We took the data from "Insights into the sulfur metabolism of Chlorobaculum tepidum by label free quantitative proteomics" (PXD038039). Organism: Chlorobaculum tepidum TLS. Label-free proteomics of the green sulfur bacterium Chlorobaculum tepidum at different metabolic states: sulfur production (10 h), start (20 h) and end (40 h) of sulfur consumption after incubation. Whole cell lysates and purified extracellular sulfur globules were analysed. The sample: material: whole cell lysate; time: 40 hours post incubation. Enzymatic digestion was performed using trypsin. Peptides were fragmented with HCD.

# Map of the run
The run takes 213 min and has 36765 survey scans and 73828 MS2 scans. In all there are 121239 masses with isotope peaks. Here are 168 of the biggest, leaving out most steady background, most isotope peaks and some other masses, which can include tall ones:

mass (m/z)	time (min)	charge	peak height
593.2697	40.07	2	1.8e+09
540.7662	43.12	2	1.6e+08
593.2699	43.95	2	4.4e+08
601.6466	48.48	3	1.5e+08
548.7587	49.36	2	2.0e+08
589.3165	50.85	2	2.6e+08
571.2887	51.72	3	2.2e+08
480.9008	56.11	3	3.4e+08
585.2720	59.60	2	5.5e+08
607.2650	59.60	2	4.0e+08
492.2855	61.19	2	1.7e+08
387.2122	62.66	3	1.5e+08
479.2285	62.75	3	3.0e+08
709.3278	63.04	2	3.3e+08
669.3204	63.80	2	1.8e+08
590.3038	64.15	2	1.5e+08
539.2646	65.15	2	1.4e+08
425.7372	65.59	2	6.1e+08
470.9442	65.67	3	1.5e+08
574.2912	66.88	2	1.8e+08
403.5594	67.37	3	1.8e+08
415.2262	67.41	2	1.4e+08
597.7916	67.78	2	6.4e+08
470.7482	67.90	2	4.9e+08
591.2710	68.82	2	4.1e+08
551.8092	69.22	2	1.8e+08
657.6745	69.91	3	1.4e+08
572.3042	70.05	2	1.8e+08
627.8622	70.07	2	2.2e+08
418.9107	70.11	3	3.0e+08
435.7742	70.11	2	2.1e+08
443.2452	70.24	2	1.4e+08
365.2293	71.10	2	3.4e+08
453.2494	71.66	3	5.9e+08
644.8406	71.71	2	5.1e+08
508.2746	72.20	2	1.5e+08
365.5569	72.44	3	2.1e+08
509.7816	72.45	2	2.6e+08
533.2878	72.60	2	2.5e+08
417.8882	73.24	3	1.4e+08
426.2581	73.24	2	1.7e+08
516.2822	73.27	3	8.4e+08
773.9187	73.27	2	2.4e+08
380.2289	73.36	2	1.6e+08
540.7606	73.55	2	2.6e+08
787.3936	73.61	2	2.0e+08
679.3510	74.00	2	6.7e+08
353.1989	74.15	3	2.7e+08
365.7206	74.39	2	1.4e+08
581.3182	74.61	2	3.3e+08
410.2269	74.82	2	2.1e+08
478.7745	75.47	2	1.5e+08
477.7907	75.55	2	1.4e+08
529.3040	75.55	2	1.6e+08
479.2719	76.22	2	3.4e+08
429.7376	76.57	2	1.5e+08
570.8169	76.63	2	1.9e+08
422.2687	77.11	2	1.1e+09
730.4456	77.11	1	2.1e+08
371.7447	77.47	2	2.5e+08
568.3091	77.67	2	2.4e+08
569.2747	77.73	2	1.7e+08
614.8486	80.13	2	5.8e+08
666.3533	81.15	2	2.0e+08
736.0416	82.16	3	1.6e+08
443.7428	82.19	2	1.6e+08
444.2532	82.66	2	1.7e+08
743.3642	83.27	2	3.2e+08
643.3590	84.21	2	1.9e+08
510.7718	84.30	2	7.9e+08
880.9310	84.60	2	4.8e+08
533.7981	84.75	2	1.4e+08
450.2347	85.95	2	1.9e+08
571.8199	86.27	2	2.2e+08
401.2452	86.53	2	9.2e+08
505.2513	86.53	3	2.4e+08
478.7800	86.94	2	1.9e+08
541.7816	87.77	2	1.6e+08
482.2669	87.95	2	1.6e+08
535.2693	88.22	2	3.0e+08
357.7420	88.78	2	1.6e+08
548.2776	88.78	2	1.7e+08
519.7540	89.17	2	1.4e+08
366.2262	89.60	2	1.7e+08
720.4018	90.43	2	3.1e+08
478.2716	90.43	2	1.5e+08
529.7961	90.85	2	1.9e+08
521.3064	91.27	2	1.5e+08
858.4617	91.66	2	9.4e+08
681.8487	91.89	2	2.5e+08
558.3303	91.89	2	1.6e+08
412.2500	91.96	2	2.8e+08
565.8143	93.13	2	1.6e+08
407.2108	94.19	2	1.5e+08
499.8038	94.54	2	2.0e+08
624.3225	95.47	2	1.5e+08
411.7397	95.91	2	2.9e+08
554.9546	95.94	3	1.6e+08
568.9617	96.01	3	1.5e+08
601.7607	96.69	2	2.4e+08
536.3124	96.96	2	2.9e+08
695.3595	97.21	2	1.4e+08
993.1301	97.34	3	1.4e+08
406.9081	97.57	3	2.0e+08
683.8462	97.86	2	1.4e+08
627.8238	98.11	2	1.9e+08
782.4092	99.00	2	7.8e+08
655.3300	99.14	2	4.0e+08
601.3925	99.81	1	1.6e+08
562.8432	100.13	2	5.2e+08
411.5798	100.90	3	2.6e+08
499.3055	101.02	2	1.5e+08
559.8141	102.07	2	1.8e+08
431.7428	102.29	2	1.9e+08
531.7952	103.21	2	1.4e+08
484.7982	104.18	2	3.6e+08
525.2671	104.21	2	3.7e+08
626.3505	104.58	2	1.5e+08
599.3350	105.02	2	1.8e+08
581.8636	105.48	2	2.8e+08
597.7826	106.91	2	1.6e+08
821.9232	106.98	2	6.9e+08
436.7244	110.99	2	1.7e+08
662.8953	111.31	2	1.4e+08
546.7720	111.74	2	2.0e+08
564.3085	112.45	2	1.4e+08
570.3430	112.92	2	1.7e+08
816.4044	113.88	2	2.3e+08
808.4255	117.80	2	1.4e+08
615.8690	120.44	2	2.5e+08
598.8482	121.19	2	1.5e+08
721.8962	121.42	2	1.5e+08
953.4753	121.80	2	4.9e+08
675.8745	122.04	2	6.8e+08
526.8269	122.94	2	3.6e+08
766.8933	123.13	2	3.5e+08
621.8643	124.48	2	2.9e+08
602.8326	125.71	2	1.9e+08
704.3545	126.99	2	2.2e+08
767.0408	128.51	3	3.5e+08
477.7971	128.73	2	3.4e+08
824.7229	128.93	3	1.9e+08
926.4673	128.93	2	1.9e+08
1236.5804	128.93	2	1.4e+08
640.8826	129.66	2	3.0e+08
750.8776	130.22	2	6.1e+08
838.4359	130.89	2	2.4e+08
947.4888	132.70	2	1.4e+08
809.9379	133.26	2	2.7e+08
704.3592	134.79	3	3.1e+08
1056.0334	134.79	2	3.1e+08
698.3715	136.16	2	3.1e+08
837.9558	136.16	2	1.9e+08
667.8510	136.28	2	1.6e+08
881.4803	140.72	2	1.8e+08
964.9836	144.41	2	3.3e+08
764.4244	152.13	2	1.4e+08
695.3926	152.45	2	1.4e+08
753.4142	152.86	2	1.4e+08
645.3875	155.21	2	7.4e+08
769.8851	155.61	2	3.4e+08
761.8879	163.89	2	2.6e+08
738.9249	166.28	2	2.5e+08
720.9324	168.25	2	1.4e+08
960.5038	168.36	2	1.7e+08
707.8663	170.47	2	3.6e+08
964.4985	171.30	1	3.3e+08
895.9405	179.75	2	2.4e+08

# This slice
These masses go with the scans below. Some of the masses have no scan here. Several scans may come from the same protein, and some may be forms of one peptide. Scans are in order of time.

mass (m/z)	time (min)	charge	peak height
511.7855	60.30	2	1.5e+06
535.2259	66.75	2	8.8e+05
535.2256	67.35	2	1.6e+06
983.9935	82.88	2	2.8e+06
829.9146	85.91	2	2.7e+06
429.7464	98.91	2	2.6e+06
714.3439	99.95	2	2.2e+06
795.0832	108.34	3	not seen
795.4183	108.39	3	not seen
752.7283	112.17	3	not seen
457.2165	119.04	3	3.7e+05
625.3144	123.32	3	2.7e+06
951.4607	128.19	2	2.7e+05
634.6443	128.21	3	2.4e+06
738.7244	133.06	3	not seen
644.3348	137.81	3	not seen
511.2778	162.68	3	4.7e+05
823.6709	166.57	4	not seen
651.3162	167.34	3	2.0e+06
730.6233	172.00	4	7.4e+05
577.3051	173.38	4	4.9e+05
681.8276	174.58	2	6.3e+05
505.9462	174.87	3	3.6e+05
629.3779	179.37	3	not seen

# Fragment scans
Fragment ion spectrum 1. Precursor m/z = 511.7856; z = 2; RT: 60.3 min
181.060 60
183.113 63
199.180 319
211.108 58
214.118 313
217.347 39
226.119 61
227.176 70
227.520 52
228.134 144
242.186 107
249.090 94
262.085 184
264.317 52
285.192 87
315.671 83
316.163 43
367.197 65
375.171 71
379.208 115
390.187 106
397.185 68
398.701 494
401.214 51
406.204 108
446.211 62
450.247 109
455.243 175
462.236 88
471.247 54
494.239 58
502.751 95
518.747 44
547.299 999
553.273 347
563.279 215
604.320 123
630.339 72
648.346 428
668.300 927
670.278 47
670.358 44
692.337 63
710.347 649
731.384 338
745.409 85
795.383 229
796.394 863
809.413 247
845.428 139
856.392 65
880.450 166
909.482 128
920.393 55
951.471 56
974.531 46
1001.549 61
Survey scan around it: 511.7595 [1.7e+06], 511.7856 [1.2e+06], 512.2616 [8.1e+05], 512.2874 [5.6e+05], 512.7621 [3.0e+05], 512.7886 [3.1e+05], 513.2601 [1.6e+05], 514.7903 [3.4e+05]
Fragment ions: 406.204 -> y4+; 553.273 -> y5+; 668.300 -> y6+; 796.394 -> y7+; 398.701 -> y7++; 909.482 -> y8+; 455.243 -> y8++; 227.176 -> b2+; 390.187 -> y7-NH3++; 199.180 -> a2+
First choice: ILKDFSGSR (prob. 0.99)
Source protein: DsrK protein (dsrK, Q8KAC0)
Likely co-fragmented peptide: INM(+15.99)TPAGFR (2+, m/z 511.76): 228.134 -> b2+; 375.171 -> b3+; 379.208 -> y3+; 450.247 -> y4+; 547.299 -> y5+; 648.346 -> y6+; 795.383 -> y7+

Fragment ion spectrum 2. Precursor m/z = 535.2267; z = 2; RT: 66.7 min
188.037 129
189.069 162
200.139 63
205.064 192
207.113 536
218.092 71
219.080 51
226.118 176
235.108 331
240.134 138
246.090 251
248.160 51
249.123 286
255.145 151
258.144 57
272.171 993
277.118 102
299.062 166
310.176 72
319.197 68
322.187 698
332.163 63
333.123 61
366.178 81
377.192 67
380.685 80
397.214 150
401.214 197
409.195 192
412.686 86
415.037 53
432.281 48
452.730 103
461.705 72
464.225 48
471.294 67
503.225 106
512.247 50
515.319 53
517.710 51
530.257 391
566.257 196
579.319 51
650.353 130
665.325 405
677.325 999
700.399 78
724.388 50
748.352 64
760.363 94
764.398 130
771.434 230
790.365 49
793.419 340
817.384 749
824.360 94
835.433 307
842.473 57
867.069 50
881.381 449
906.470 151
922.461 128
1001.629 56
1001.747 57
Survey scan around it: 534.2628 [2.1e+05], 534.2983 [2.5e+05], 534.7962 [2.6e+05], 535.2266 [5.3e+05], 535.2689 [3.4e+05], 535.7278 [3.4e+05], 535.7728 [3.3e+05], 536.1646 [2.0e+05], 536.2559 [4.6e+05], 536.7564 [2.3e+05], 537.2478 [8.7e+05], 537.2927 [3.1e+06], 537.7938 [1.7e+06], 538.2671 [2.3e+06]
Fragment ions: 272.171 -> y2+; 401.214 -> y3+; 530.257 -> y4+; 677.325 -> y5+; 824.360 -> y6+; 412.686 -> y6++; 881.381 -> y7+; 189.069 -> b2+; 246.090 -> b3+; 255.145 -> y2-NH3+; 512.247 -> y4-H2O+; 760.363 -> y6-CH4SO+; 380.685 -> y6-CH4SO++; 817.384 -> y7-CH4SO+; 218.092 -> a3+; 503.225 -> precursor-CH4SO++
First choice: GMGM(+15.99)FEEPR (prob. 0.99)
Source protein: DsrK protein (dsrK, Q8KAC0)

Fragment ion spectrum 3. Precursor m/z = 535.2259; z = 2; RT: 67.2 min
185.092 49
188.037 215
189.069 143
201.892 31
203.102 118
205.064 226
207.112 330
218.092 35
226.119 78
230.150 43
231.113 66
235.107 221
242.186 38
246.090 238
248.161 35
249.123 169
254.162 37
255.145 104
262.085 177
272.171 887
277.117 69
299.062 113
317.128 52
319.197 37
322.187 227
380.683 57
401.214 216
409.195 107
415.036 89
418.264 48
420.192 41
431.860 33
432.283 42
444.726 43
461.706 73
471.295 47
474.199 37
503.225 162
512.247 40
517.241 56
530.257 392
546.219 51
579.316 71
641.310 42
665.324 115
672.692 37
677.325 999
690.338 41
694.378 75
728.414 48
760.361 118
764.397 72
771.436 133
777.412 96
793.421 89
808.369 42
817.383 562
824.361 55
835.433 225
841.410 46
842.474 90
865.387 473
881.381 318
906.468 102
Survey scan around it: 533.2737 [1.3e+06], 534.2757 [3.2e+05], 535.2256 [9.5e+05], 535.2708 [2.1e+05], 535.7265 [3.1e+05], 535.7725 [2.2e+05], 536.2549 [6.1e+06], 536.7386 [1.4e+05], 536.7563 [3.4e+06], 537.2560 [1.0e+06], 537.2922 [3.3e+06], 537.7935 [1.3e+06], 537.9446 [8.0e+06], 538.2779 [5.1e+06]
The same precursor as scan 2. A modification may sit on another residue here, which would move the fragments between the two sites. Recurring here: scan 2's y2+, y3+, y4+ and y5+.
Fragment ions: 272.171 -> y2+; 401.214 -> y3+; 530.257 -> y4+; 677.325 -> y5+; 808.369 -> y6+; 865.387 -> y7+; 205.064 -> b2+; 262.085 -> b3+; 254.162 -> y2-H2O+; 255.145 -> y2-NH3+; 512.247 -> y4-H2O+; 503.225 -> precursor-CH4SO++
First choice: GM(+15.99)GMFEEPR (prob. 0.95)
Source protein: DsrK protein (dsrK, Q8KAC0)

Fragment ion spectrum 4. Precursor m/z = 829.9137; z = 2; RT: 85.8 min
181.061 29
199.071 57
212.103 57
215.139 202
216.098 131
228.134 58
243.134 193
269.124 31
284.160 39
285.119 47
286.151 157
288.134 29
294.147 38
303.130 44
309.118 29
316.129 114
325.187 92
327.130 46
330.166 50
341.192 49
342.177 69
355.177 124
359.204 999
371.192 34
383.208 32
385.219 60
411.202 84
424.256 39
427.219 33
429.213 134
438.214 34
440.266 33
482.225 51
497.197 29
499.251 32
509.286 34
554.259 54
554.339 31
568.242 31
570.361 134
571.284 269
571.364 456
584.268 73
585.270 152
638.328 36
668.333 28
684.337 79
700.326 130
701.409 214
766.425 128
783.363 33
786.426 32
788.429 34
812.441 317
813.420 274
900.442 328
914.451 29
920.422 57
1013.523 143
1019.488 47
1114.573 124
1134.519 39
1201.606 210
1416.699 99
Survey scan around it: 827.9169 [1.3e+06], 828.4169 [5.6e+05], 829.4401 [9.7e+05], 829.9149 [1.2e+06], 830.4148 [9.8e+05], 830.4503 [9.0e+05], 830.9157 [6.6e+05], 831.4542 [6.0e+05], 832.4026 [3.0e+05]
Fragment ions: 359.204 -> y3+; 571.284 -> y5+; 700.326 -> y6+; 900.442 -> y8+; 1013.523 -> y9+; 1114.573 -> y10+; 1201.606 -> y11+; 1416.699 -> y13+; 243.134 -> b2+; 330.166 -> b3+; 341.192 -> y3-H2O+; 342.177 -> y3-NH3+; 554.259 -> y5-NH3+; 215.139 -> a2+; 216.098 -> internal SQ; 285.119 -> internal SQS-H2O; 303.130 -> internal SQS; 427.219 -> internal SIEP
First choice: IESQSTLSIEPDPSR (prob. 0.99)
Source protein: Lipoprotein (CT1770, Q8KBL6)

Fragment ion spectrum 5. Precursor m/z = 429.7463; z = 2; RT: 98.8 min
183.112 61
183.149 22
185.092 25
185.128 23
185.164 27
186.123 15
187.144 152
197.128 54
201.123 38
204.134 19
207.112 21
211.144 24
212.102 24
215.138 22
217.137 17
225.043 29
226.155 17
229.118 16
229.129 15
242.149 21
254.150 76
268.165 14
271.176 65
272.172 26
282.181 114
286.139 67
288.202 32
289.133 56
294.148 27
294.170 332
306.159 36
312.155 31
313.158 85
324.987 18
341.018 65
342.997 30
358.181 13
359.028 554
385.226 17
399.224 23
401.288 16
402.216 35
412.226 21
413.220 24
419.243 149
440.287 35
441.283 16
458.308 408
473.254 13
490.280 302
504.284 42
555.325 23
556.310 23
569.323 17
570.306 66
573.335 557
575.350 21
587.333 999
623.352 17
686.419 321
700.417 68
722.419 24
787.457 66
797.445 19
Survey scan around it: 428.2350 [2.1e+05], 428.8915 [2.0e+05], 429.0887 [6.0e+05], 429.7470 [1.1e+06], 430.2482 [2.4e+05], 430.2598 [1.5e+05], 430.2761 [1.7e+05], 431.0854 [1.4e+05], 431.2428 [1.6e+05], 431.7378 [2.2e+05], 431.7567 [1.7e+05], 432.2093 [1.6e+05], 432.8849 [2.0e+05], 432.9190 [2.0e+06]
Fragment ions: 306.159 -> y2+; 419.243 -> y3+; 490.280 -> y4+; 587.333 -> y5+; 294.170 -> y5++; 700.417 -> y6+; 289.133 -> y2-NH3+; 402.216 -> y3-NH3+; 473.254 -> y4-NH3+; 570.306 -> y5-NH3+; 385.226 -> y7-H2O++; 254.150 -> b3-H2O+; 282.181 -> internal LPA; 413.220 -> internal PALM
First choice: ASLPALMR (prob. 0.95)
Source protein: DsrK protein (dsrK, Q8KAC0)
Likely co-fragmented peptide: ATIDGLLR (2+, m/z 429.76): 288.202 -> y2+; 401.288 -> y3+; 458.308 -> y4+; 573.335 -> y5+; 686.419 -> y6+

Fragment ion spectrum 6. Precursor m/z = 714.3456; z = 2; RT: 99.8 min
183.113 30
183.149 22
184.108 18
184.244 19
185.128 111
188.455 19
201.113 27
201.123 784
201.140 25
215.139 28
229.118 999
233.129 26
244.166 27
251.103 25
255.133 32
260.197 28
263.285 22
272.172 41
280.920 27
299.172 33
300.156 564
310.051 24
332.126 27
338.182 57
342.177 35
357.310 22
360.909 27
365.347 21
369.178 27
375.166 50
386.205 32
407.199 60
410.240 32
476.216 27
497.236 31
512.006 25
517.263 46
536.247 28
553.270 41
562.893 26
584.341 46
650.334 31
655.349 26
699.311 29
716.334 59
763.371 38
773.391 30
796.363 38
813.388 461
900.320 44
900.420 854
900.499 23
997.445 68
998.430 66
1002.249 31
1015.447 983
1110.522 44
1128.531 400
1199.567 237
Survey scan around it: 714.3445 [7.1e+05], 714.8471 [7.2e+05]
Fragment ions: 338.182 -> y2+; 553.270 -> y4+; 716.334 -> y5+; 813.388 -> y6+; 407.199 -> y6++; 900.420 -> y7+; 1015.447 -> y8+; 1128.531 -> y9+; 1199.567 -> y10+; 229.118 -> b2+; 300.156 -> b3+; 536.247 -> y4-NH3+; 699.311 -> y5-NH3+; 796.363 -> y6-NH3+; 997.445 -> y8-H2O+; 998.430 -> y8-NH3+; 1110.522 -> y9-H2O+; 201.123 -> a2+; 185.128 -> internal LA; 375.166 -> internal PYN; 476.216 -> internal PYNT
First choice: DLAIDSPYNTYR (prob. 0.99)
Source protein: Endolytic murein transglycosylase (mltG, Q8KAE0)

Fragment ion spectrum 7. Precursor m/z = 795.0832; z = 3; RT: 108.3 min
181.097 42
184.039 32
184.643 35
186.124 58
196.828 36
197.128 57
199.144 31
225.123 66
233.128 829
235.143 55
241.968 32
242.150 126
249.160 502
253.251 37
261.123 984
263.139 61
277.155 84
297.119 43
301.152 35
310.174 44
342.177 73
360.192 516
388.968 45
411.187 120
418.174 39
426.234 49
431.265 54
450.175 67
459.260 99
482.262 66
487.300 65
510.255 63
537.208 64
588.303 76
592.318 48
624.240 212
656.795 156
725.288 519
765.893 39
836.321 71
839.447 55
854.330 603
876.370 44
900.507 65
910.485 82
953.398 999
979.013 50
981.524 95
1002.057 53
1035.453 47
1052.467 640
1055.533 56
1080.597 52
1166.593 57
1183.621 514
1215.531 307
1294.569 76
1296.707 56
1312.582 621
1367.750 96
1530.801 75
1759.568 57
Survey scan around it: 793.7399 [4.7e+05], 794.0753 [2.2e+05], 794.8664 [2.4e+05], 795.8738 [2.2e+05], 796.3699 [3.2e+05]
Fragment ions: 310.174 -> y2+; 900.507 -> y7+; 1183.621 -> y10+; 592.318 -> y10++; 1296.707 -> y11+; 1367.750 -> y12+; 1530.801 -> y13+; 765.893 -> y13++; 242.150 -> b2+; 1166.593 -> y10-NH3+; 225.123 -> b2-NH3+; 411.187 -> b4-NH3+
First choice: LQADPTVQYAIPGESRPLHYK (prob. 0.90)
Source protein: Endolytic murein transglycosylase (mltG, Q8KAE0)

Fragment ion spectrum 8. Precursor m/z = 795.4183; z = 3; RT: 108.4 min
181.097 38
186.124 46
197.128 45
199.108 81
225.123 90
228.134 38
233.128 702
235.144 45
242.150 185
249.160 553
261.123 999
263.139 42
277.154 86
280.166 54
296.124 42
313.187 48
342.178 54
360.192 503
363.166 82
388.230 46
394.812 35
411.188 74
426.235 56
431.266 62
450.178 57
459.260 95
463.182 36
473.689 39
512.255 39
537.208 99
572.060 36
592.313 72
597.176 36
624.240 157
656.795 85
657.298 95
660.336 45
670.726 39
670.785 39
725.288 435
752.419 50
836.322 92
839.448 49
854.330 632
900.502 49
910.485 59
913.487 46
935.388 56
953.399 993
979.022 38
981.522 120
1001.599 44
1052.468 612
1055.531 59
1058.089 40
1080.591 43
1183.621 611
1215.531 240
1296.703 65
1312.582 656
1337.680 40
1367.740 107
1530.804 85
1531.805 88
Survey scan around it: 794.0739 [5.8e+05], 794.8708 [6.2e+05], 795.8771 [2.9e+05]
Fragment ions: 900.502 -> y7+; 1183.621 -> y10+; 592.313 -> y10++; 1296.703 -> y11+; 1367.740 -> y12+; 1530.804 -> y13+; 242.150 -> b2+; 313.187 -> b3+; 225.123 -> b2-NH3+; 411.188 -> b4-NH3+; 1337.680 -> b13-NH3+; 1531.805 -> y13+ 13C
First choice: LQADPTVQYAIPGESRPLHYK isolated at M+1 (prob. 0.90)
Source protein: Endolytic murein transglycosylase (mltG, Q8KAE0)

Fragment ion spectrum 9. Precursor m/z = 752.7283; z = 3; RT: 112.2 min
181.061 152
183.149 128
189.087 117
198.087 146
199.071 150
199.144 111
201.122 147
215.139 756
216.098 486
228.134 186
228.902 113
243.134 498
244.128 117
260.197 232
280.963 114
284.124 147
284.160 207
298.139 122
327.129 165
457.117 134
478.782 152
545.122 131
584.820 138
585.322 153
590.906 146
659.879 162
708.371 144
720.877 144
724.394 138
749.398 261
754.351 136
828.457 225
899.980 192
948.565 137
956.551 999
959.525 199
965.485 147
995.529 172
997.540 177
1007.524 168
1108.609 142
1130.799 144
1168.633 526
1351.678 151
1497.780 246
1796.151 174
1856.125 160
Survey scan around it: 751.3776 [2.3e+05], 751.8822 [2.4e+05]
Relative to scan 4, this peptide measures about 597.35 Da heavier. Recurring here: that scan's b2+. Shifted by that mass: scan 4's y3+ to 956.551 (y9+ here), y5+ to 1168.633 (y11+ here), y8+ to 1497.780 (y14+ here).
Fragment ions: 260.197 -> y2+; 956.551 -> y9+; 478.782 -> y9++; 1168.633 -> y11+; 584.820 -> y11++; 1497.780 -> y14+; 749.398 -> y14++; 899.980 -> y17++; 1007.524 -> y19++; 243.134 -> b2+; 215.139 -> a2+; 189.087 -> internal ST; 198.087 -> internal SQ-H2O; 201.122 -> internal LS; 216.098 -> internal SQ; 585.322 -> y11++ 13C
First choice: IESQSTLSIEPDPSRADAVLK (prob. 0.90)
Source protein: Lipoprotein (CT1770, Q8KBL6)

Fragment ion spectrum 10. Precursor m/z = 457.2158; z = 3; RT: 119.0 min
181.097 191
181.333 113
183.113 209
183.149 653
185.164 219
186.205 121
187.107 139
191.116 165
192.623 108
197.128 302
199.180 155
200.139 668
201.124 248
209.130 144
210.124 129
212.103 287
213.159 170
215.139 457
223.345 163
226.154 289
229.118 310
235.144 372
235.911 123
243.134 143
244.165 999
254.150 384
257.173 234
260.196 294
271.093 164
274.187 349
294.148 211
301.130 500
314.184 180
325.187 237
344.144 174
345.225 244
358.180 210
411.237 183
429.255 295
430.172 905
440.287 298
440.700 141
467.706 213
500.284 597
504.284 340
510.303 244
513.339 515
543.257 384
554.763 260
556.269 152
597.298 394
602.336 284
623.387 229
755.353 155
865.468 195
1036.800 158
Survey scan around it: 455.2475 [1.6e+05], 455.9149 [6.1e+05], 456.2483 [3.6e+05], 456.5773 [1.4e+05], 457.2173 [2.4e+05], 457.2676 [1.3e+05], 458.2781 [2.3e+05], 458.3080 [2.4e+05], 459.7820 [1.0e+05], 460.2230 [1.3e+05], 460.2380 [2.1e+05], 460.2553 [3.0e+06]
Fragment ions: none made
First choice: unknown

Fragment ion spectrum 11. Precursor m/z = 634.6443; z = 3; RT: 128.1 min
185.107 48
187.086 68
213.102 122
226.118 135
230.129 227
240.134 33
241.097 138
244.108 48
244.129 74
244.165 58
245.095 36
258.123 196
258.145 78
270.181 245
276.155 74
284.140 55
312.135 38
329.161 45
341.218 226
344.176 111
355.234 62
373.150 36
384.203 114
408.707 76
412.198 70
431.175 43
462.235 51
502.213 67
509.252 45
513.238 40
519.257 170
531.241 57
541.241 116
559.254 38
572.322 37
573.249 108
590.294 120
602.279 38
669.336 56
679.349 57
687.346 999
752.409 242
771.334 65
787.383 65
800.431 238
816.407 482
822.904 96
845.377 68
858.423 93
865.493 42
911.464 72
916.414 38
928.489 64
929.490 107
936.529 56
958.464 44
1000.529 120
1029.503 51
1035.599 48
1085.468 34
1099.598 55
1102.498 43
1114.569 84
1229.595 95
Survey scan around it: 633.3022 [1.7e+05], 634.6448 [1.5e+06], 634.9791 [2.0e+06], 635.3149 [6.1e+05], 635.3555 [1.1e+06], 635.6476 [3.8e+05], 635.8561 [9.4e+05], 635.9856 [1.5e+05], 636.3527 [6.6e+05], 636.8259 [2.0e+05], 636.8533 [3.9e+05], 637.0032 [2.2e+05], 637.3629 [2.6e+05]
Fragment ions: 276.155 -> y2+; 462.235 -> y3+; 519.257 -> y4+; 590.294 -> y5+; 687.346 -> y6+; 344.176 -> y6++; 800.431 -> y7+; 928.489 -> y8+; 1114.569 -> y9+; 1229.595 -> y10+; 679.349 -> y11++; 787.383 -> y13++; 822.904 -> y14++; 858.423 -> y15++; 258.123 -> b2+; 329.161 -> b3+; 1102.498 -> b9+; 258.145 -> y2-H2O+; 669.336 -> y6-H2O+; 911.464 -> y8-NH3+; 412.198 -> b4-H2O+; 771.334 -> b7-NH3+; 1085.468 -> b9-NH3+; 230.129 -> a2+; 226.118 -> internal PAG; 244.108 -> internal GW; 244.129 -> internal DK; 373.150 -> internal GWE; 541.241 -> internal PAGWE
First choice: WAATDKDWQLPAGWEK (prob. 0.99)
Source protein: DsrK protein (dsrK, Q8KAC0)
Likely co-fragmented peptide: AVVAIPM(+15.99)WAAPK (2+, m/z 635.35): 244.165 -> y2+; 270.181 -> b3+; 341.218 -> b4+; 572.322 -> y5+; 816.407 -> y7+; 929.490 -> y8+; 1000.529 -> y9+; 1099.598 -> y10+

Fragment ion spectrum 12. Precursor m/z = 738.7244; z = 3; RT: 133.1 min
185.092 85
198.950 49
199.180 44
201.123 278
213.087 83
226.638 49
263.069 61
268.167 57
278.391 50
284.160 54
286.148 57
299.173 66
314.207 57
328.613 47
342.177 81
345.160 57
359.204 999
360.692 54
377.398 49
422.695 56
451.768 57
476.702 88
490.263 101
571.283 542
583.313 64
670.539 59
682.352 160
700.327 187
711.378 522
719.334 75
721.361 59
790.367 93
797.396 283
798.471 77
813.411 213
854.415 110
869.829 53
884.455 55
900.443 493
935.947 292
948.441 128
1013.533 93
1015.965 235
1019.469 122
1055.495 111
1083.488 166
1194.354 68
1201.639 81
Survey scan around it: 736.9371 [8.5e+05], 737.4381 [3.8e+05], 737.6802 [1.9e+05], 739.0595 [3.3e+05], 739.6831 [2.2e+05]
Against scan 4, this peptide measures about 555.34 Da heavier. The peaks in common include scan 4's y3+, y5+, y6+, y8+ and y9+. Shifted by that mass: scan 4's b2+ to 798.471 (b7+ here).
Fragment ions: 359.204 -> y3+; 571.283 -> y5+; 286.148 -> y5++; 700.327 -> y6+; 813.411 -> y7+; 900.443 -> y8+; 1013.533 -> y9+; 201.123 -> b2+; 314.207 -> b3+; 798.471 -> b7+; 1201.639 -> b11+; 342.177 -> y3-NH3+; 185.092 -> internal PS; 213.087 -> internal PD
First choice: SLINKIESQSTLSIEPDPSR (prob. 0.90)
Source protein: Lipoprotein (CT1770, Q8KBL6)

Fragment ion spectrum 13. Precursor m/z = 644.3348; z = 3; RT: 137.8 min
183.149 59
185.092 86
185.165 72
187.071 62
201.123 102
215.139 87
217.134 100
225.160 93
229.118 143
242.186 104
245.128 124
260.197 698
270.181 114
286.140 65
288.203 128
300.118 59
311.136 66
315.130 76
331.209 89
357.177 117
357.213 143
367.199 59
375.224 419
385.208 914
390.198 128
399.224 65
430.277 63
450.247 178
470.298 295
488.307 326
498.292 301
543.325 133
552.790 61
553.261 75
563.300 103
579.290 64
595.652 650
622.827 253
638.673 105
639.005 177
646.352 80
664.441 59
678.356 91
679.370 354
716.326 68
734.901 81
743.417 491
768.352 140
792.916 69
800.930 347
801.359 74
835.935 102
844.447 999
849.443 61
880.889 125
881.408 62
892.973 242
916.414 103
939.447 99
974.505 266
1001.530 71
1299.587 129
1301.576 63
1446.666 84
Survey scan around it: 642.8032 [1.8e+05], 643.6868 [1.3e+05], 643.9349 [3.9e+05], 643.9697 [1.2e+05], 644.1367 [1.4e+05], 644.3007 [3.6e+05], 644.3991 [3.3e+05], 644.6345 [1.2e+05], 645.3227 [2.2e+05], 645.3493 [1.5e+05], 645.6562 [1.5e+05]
Fragment ions: none made
First choice: unidentified

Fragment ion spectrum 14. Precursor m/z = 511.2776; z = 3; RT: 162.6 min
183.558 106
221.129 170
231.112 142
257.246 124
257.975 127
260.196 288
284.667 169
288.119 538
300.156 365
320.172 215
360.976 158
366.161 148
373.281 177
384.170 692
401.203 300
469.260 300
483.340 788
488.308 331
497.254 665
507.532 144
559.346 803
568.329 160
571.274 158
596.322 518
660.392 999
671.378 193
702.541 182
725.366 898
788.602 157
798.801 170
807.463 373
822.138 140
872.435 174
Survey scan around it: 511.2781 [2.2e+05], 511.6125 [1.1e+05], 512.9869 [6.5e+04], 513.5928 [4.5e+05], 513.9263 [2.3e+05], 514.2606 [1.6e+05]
Fragment ions: 260.196 -> y2+; 373.281 -> y3+; 488.308 -> y4+; 559.346 -> y5+; 660.392 -> y6+; 807.463 -> y7+; 384.170 -> b3+; 497.254 -> b4+; 596.322 -> b5+; 725.366 -> b6+; 872.435 -> b7+; 320.172 -> b3-CH4SO+; 366.161 -> b3-H2O+; 571.274 -> b10-H2O++; 469.260 -> a4+; 568.329 -> a5+; 288.119 -> internal TAD; 300.156 -> internal ADL; 401.203 -> internal TADL
First choice: M(+15.99)VHIVEFTADLIK (prob. 0.99)
Source protein: DsrK protein (dsrK, Q8KAC0)

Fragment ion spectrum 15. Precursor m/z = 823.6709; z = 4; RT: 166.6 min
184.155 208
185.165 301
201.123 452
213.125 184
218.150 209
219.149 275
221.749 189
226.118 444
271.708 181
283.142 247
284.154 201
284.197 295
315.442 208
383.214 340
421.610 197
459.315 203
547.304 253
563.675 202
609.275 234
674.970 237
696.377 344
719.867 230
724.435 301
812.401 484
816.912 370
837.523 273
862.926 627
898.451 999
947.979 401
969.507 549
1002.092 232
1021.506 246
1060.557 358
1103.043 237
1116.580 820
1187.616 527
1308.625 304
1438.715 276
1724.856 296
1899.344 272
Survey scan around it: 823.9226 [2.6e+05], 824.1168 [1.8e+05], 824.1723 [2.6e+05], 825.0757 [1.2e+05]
Fragment ions: 383.214 -> y3+; 696.377 -> y6+; 969.507 -> y9+; 1116.580 -> y10+; 1187.616 -> y11+; 1438.715 -> y14+; 719.867 -> y14++; 812.401 -> y16++; 1724.856 -> y17+; 862.926 -> y17++; 898.451 -> y18++; 947.979 -> y19++; 1021.506 -> y20++; 1103.043 -> y21++; 284.197 -> b3+; 283.142 -> y5-H2O++; 201.123 -> internal LS
First choice: AVLSPANTGYLYFVATGQGGHAFATTLAEHAR (prob. 0.90)
Source protein: Endolytic murein transglycosylase (mltG, Q8KAE0)
Likely co-fragmented peptide: IVAAQQLLPQVTM(+15.99)DDAVLTDIAK (3+, m/z 823.78): 218.150 -> y2+; 547.304 -> y5+; 724.435 -> b7+; 837.523 -> b8+; 1060.557 -> y10+

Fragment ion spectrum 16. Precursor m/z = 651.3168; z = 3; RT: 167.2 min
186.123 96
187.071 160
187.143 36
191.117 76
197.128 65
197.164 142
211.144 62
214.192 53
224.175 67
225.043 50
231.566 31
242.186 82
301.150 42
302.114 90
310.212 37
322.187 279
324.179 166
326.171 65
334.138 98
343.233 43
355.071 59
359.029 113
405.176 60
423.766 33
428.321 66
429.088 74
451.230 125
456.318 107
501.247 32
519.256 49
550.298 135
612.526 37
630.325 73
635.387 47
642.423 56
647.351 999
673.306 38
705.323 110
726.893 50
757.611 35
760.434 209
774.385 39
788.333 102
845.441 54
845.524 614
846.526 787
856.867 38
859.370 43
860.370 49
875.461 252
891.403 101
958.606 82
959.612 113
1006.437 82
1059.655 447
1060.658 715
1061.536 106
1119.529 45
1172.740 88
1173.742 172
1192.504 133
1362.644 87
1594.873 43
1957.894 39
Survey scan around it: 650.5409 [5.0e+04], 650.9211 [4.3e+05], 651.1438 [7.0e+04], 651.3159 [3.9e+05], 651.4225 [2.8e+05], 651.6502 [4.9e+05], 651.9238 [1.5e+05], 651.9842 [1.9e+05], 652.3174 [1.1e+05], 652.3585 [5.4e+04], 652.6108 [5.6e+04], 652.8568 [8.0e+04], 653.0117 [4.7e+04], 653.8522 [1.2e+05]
Fragment ions: 322.187 -> y2+; 451.230 -> y3+; 550.298 -> y4+; 647.351 -> y5+; 324.179 -> y5++; 760.434 -> y6+; 875.461 -> y7+; 1061.536 -> y8+; 1362.644 -> y10+; 774.385 -> y12++; 187.071 -> b2+; 334.138 -> b3+; 405.176 -> b4+; 705.323 -> b7+; 891.403 -> b8+; 1192.504 -> b10+; 630.325 -> y5-NH3+; 301.150 -> internal GKD; 310.212 -> internal LPV; 326.171 -> internal DLP
First choice: GEFAGKDWWDLPVEFR (prob. 0.99)
Source protein: DsrK protein (dsrK, Q8KAC0)

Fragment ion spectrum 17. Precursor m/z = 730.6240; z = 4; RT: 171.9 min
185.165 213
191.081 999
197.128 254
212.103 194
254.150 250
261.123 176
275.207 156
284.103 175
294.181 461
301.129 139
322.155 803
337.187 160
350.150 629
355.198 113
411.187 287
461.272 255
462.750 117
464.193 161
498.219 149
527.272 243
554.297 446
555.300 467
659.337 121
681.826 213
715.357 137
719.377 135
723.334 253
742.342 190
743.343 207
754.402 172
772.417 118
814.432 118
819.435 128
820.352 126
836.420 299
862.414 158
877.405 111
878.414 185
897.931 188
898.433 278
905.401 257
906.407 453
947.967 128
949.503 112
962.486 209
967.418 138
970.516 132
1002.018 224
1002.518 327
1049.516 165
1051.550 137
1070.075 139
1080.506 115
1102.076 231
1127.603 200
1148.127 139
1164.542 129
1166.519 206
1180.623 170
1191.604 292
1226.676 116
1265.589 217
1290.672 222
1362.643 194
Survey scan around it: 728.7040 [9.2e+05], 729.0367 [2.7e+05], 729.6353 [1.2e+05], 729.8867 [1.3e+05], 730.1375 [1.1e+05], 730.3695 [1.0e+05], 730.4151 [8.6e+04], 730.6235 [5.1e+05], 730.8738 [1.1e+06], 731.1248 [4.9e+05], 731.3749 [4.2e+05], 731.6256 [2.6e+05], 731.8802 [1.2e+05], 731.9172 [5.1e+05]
Fragment ions: 275.207 -> y2+; 461.272 -> y4+; 723.334 -> y6+; 836.420 -> y7+; 949.503 -> y8+; 1191.604 -> y11+; 1290.672 -> y12+; 1002.018 -> y18++; 1051.550 -> y19++; 1102.076 -> y20++; 819.435 -> y23+++; 350.150 -> b2+; 464.193 -> b3+; 1080.506 -> b9+; 659.337 -> y6-CH4SO+; 772.417 -> y7-CH4SO+; 1127.603 -> y11-CH4SO+; 1226.676 -> y12-CH4SO+; 1070.075 -> y20-CH4SO++; 322.155 -> a2+; 254.150 -> internal PGV; 355.198 -> internal PGVT; 1002.518 -> y18++ 13C
First choice: YWNPGVTVYGLHELVGNALIM(+15.99)DGEKK (prob. 0.99)
Source protein: DsrK protein (dsrK, Q8KAC0)

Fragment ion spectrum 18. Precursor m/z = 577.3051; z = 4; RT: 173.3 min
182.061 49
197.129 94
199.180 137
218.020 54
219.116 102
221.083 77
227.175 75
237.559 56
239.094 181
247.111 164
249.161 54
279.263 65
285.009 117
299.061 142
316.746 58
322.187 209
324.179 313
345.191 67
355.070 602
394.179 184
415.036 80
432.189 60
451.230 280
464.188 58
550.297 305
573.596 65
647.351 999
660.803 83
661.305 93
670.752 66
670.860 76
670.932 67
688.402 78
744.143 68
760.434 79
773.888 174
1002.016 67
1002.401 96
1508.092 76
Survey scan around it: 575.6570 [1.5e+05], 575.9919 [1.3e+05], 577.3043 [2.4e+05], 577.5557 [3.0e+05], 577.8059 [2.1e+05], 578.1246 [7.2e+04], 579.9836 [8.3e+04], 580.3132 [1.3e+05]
Relative to scan 16, this peptide measures about 354.26 Da heavier. Recurring here: scan 16's y2+, y3+, y4+, y5+, y5++ and y6+. Moved by the same mass: that scan's b3+ to 688.402 (b6+ here).
Fragment ions: 322.187 -> y2+; 451.230 -> y3+; 550.297 -> y4+; 647.351 -> y5+; 324.179 -> y5++; 760.434 -> y6+; 227.175 -> b2+; 688.402 -> b6+; 773.888 -> b13++; 199.180 -> a2+; 197.129 -> internal PV
First choice: LLKGEFAGKDWWDLPVEFR (prob. 0.90)
Source protein: DsrK protein (dsrK, Q8KAC0)

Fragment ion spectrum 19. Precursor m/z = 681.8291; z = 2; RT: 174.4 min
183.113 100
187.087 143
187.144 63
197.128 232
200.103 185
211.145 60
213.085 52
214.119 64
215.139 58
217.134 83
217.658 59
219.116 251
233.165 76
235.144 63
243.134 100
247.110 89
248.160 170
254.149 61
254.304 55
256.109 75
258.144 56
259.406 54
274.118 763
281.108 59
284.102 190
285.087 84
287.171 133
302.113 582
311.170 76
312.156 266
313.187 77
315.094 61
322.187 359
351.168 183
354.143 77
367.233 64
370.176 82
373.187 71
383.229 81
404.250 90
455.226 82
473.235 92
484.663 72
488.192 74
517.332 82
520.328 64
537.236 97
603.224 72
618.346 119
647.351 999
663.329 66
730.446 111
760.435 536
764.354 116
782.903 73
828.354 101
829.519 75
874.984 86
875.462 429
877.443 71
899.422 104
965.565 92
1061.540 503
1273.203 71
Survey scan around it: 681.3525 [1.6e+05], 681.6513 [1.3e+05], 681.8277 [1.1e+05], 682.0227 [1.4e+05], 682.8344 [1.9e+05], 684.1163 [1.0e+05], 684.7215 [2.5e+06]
Against scan 16, this peptide measures about 589.28 Da lighter. Shared peaks include scan 16's y2+, y5+, y6+, y7+ and y8+. Shifted by that mass: that scan's b8+ to 302.113 (b2+ here), b10+ to 603.224 (b4+ here).
Fragment ions: 322.187 -> y2+; 647.351 -> y5+; 760.435 -> y6+; 875.462 -> y7+; 1061.540 -> y8+; 302.113 -> b2+; 488.192 -> b3+; 603.224 -> b4+; 284.102 -> b2-H2O+; 274.118 -> a2+; 197.128 -> internal PV; 211.145 -> internal LP
First choice: DWWDLPVEFR (prob. 0.99)
Source protein: DsrK protein (dsrK, Q8KAC0)

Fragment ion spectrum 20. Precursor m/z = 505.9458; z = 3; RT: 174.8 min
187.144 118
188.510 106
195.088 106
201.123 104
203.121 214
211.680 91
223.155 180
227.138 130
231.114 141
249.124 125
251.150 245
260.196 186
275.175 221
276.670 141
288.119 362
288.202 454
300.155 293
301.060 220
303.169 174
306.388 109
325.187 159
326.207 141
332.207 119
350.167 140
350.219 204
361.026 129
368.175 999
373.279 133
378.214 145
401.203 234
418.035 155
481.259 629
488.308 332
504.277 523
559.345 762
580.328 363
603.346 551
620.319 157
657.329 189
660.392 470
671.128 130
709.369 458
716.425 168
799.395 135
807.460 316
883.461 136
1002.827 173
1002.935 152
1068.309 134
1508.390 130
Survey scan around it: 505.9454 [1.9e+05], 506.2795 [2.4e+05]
Compared with scan 14, this peptide measures about 16.00 Da lighter. The peaks in common include that scan's y2+, y3+, y4+, y5+, y6+ and y7+. Moved by the same mass: scan 14's b3+ to 368.175, b4+ to 481.259, b5+ to 580.328, b6+ to 709.369.
Fragment ions: 260.196 -> y2+; 373.279 -> y3+; 187.144 -> y3++; 488.308 -> y4+; 559.345 -> y5+; 660.392 -> y6+; 807.460 -> y7+; 231.114 -> b2+; 368.175 -> b3+; 481.259 -> b4+; 580.328 -> b5+; 709.369 -> b6+; 350.167 -> b3-H2O+; 203.121 -> a2+; 223.155 -> internal HI-CO; 249.124 -> internal FT; 251.150 -> internal HI; 288.119 -> internal TAD; 300.155 -> internal ADL; 350.219 -> internal VHI; 401.203 -> internal TADL
First choice: MVHIVEFTADLIK (prob. 0.99)
Source protein: DsrK protein (dsrK, Q8KAC0)

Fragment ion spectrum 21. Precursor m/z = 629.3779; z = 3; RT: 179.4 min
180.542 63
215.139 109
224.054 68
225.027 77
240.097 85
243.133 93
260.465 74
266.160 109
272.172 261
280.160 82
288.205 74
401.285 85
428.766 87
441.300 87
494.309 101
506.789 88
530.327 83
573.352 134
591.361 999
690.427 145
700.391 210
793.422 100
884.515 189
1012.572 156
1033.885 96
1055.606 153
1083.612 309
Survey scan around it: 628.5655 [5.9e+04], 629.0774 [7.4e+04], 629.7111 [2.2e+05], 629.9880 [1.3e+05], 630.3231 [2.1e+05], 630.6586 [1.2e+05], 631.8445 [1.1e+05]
Fragment ions: 494.309 -> y4+; 591.361 -> y5+; 690.427 -> y6+; 700.391 -> b5+; 884.515 -> b7+; 1012.572 -> b9+; 506.789 -> b9++; 1083.612 -> b10+; 266.160 -> y2-H2O+
First choice: FRWPLLAAGALVPPLHK (prob. 0.90)
Source protein: Endolytic murein transglycosylase (mltG, Q8KAE0)

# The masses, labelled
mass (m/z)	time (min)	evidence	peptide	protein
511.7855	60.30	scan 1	ILKDFSGSR	dsrK
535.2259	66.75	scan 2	GMGM(+15.99)FEEPR	dsrK
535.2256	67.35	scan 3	GM(+15.99)GMFEEPR	dsrK
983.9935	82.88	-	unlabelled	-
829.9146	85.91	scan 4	IESQSTLSIEPDPSR	Lipoprotein (Q8KBL6)
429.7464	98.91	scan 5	ASLPALMR	dsrK
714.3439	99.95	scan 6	DLAIDSPYNTYR	mltG
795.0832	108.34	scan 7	LQADPTVQYAIPGESRPLHYK	mltG
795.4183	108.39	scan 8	LQADPTVQYAIPGESRPLHYK isolated at M+1	mltG
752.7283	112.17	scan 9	IESQSTLSIEPDPSRADAVLK	Lipoprotein (Q8KBL6)
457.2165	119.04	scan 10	unlabelled	-
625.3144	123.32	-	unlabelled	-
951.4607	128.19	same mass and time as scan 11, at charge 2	WAATDKDWQLPAGWEK	dsrK
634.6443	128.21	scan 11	WAATDKDWQLPAGWEK	dsrK
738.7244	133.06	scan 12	SLINKIESQSTLSIEPDPSR	Lipoprotein (Q8KBL6)
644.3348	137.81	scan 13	unlabelled	-
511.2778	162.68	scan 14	M(+15.99)VHIVEFTADLIK	dsrK
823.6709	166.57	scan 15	AVLSPANTGYLYFVATGQGGHAFATTLAEHAR	mltG
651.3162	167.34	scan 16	GEFAGKDWWDLPVEFR	dsrK
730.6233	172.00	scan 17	YWNPGVTVYGLHELVGNALIM(+15.99)DGEKK	dsrK
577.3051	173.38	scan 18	LLKGEFAGKDWWDLPVEFR	dsrK
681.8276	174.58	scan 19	DWWDLPVEFR	dsrK
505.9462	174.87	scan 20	MVHIVEFTADLIK	dsrK
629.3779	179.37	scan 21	FRWPLLAAGALVPPLHK	mltG

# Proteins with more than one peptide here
- Scans 1, 2, 3, 5, 11, 14, 16, 17, 18, 19 and 20: 9 peptides of DsrK protein (dsrK, Q8KAC0). These scans cover residues 23-41, 65-80, 147-155, 378-390, 417-425 and 497-530 of its 550 residues.
- Scans 4, 9 and 12: 3 peptides of Lipoprotein (CT1770, Q8KBL6). These scans cover residues 60-85 of its 169 residues.
- Scans 6, 7, 8, 15 and 21: 4 peptides of Endolytic murein transglycosylase (mltG, Q8KAE0). These scans cover residues 68-84, 245-277 and 296-327 of its 348 residues.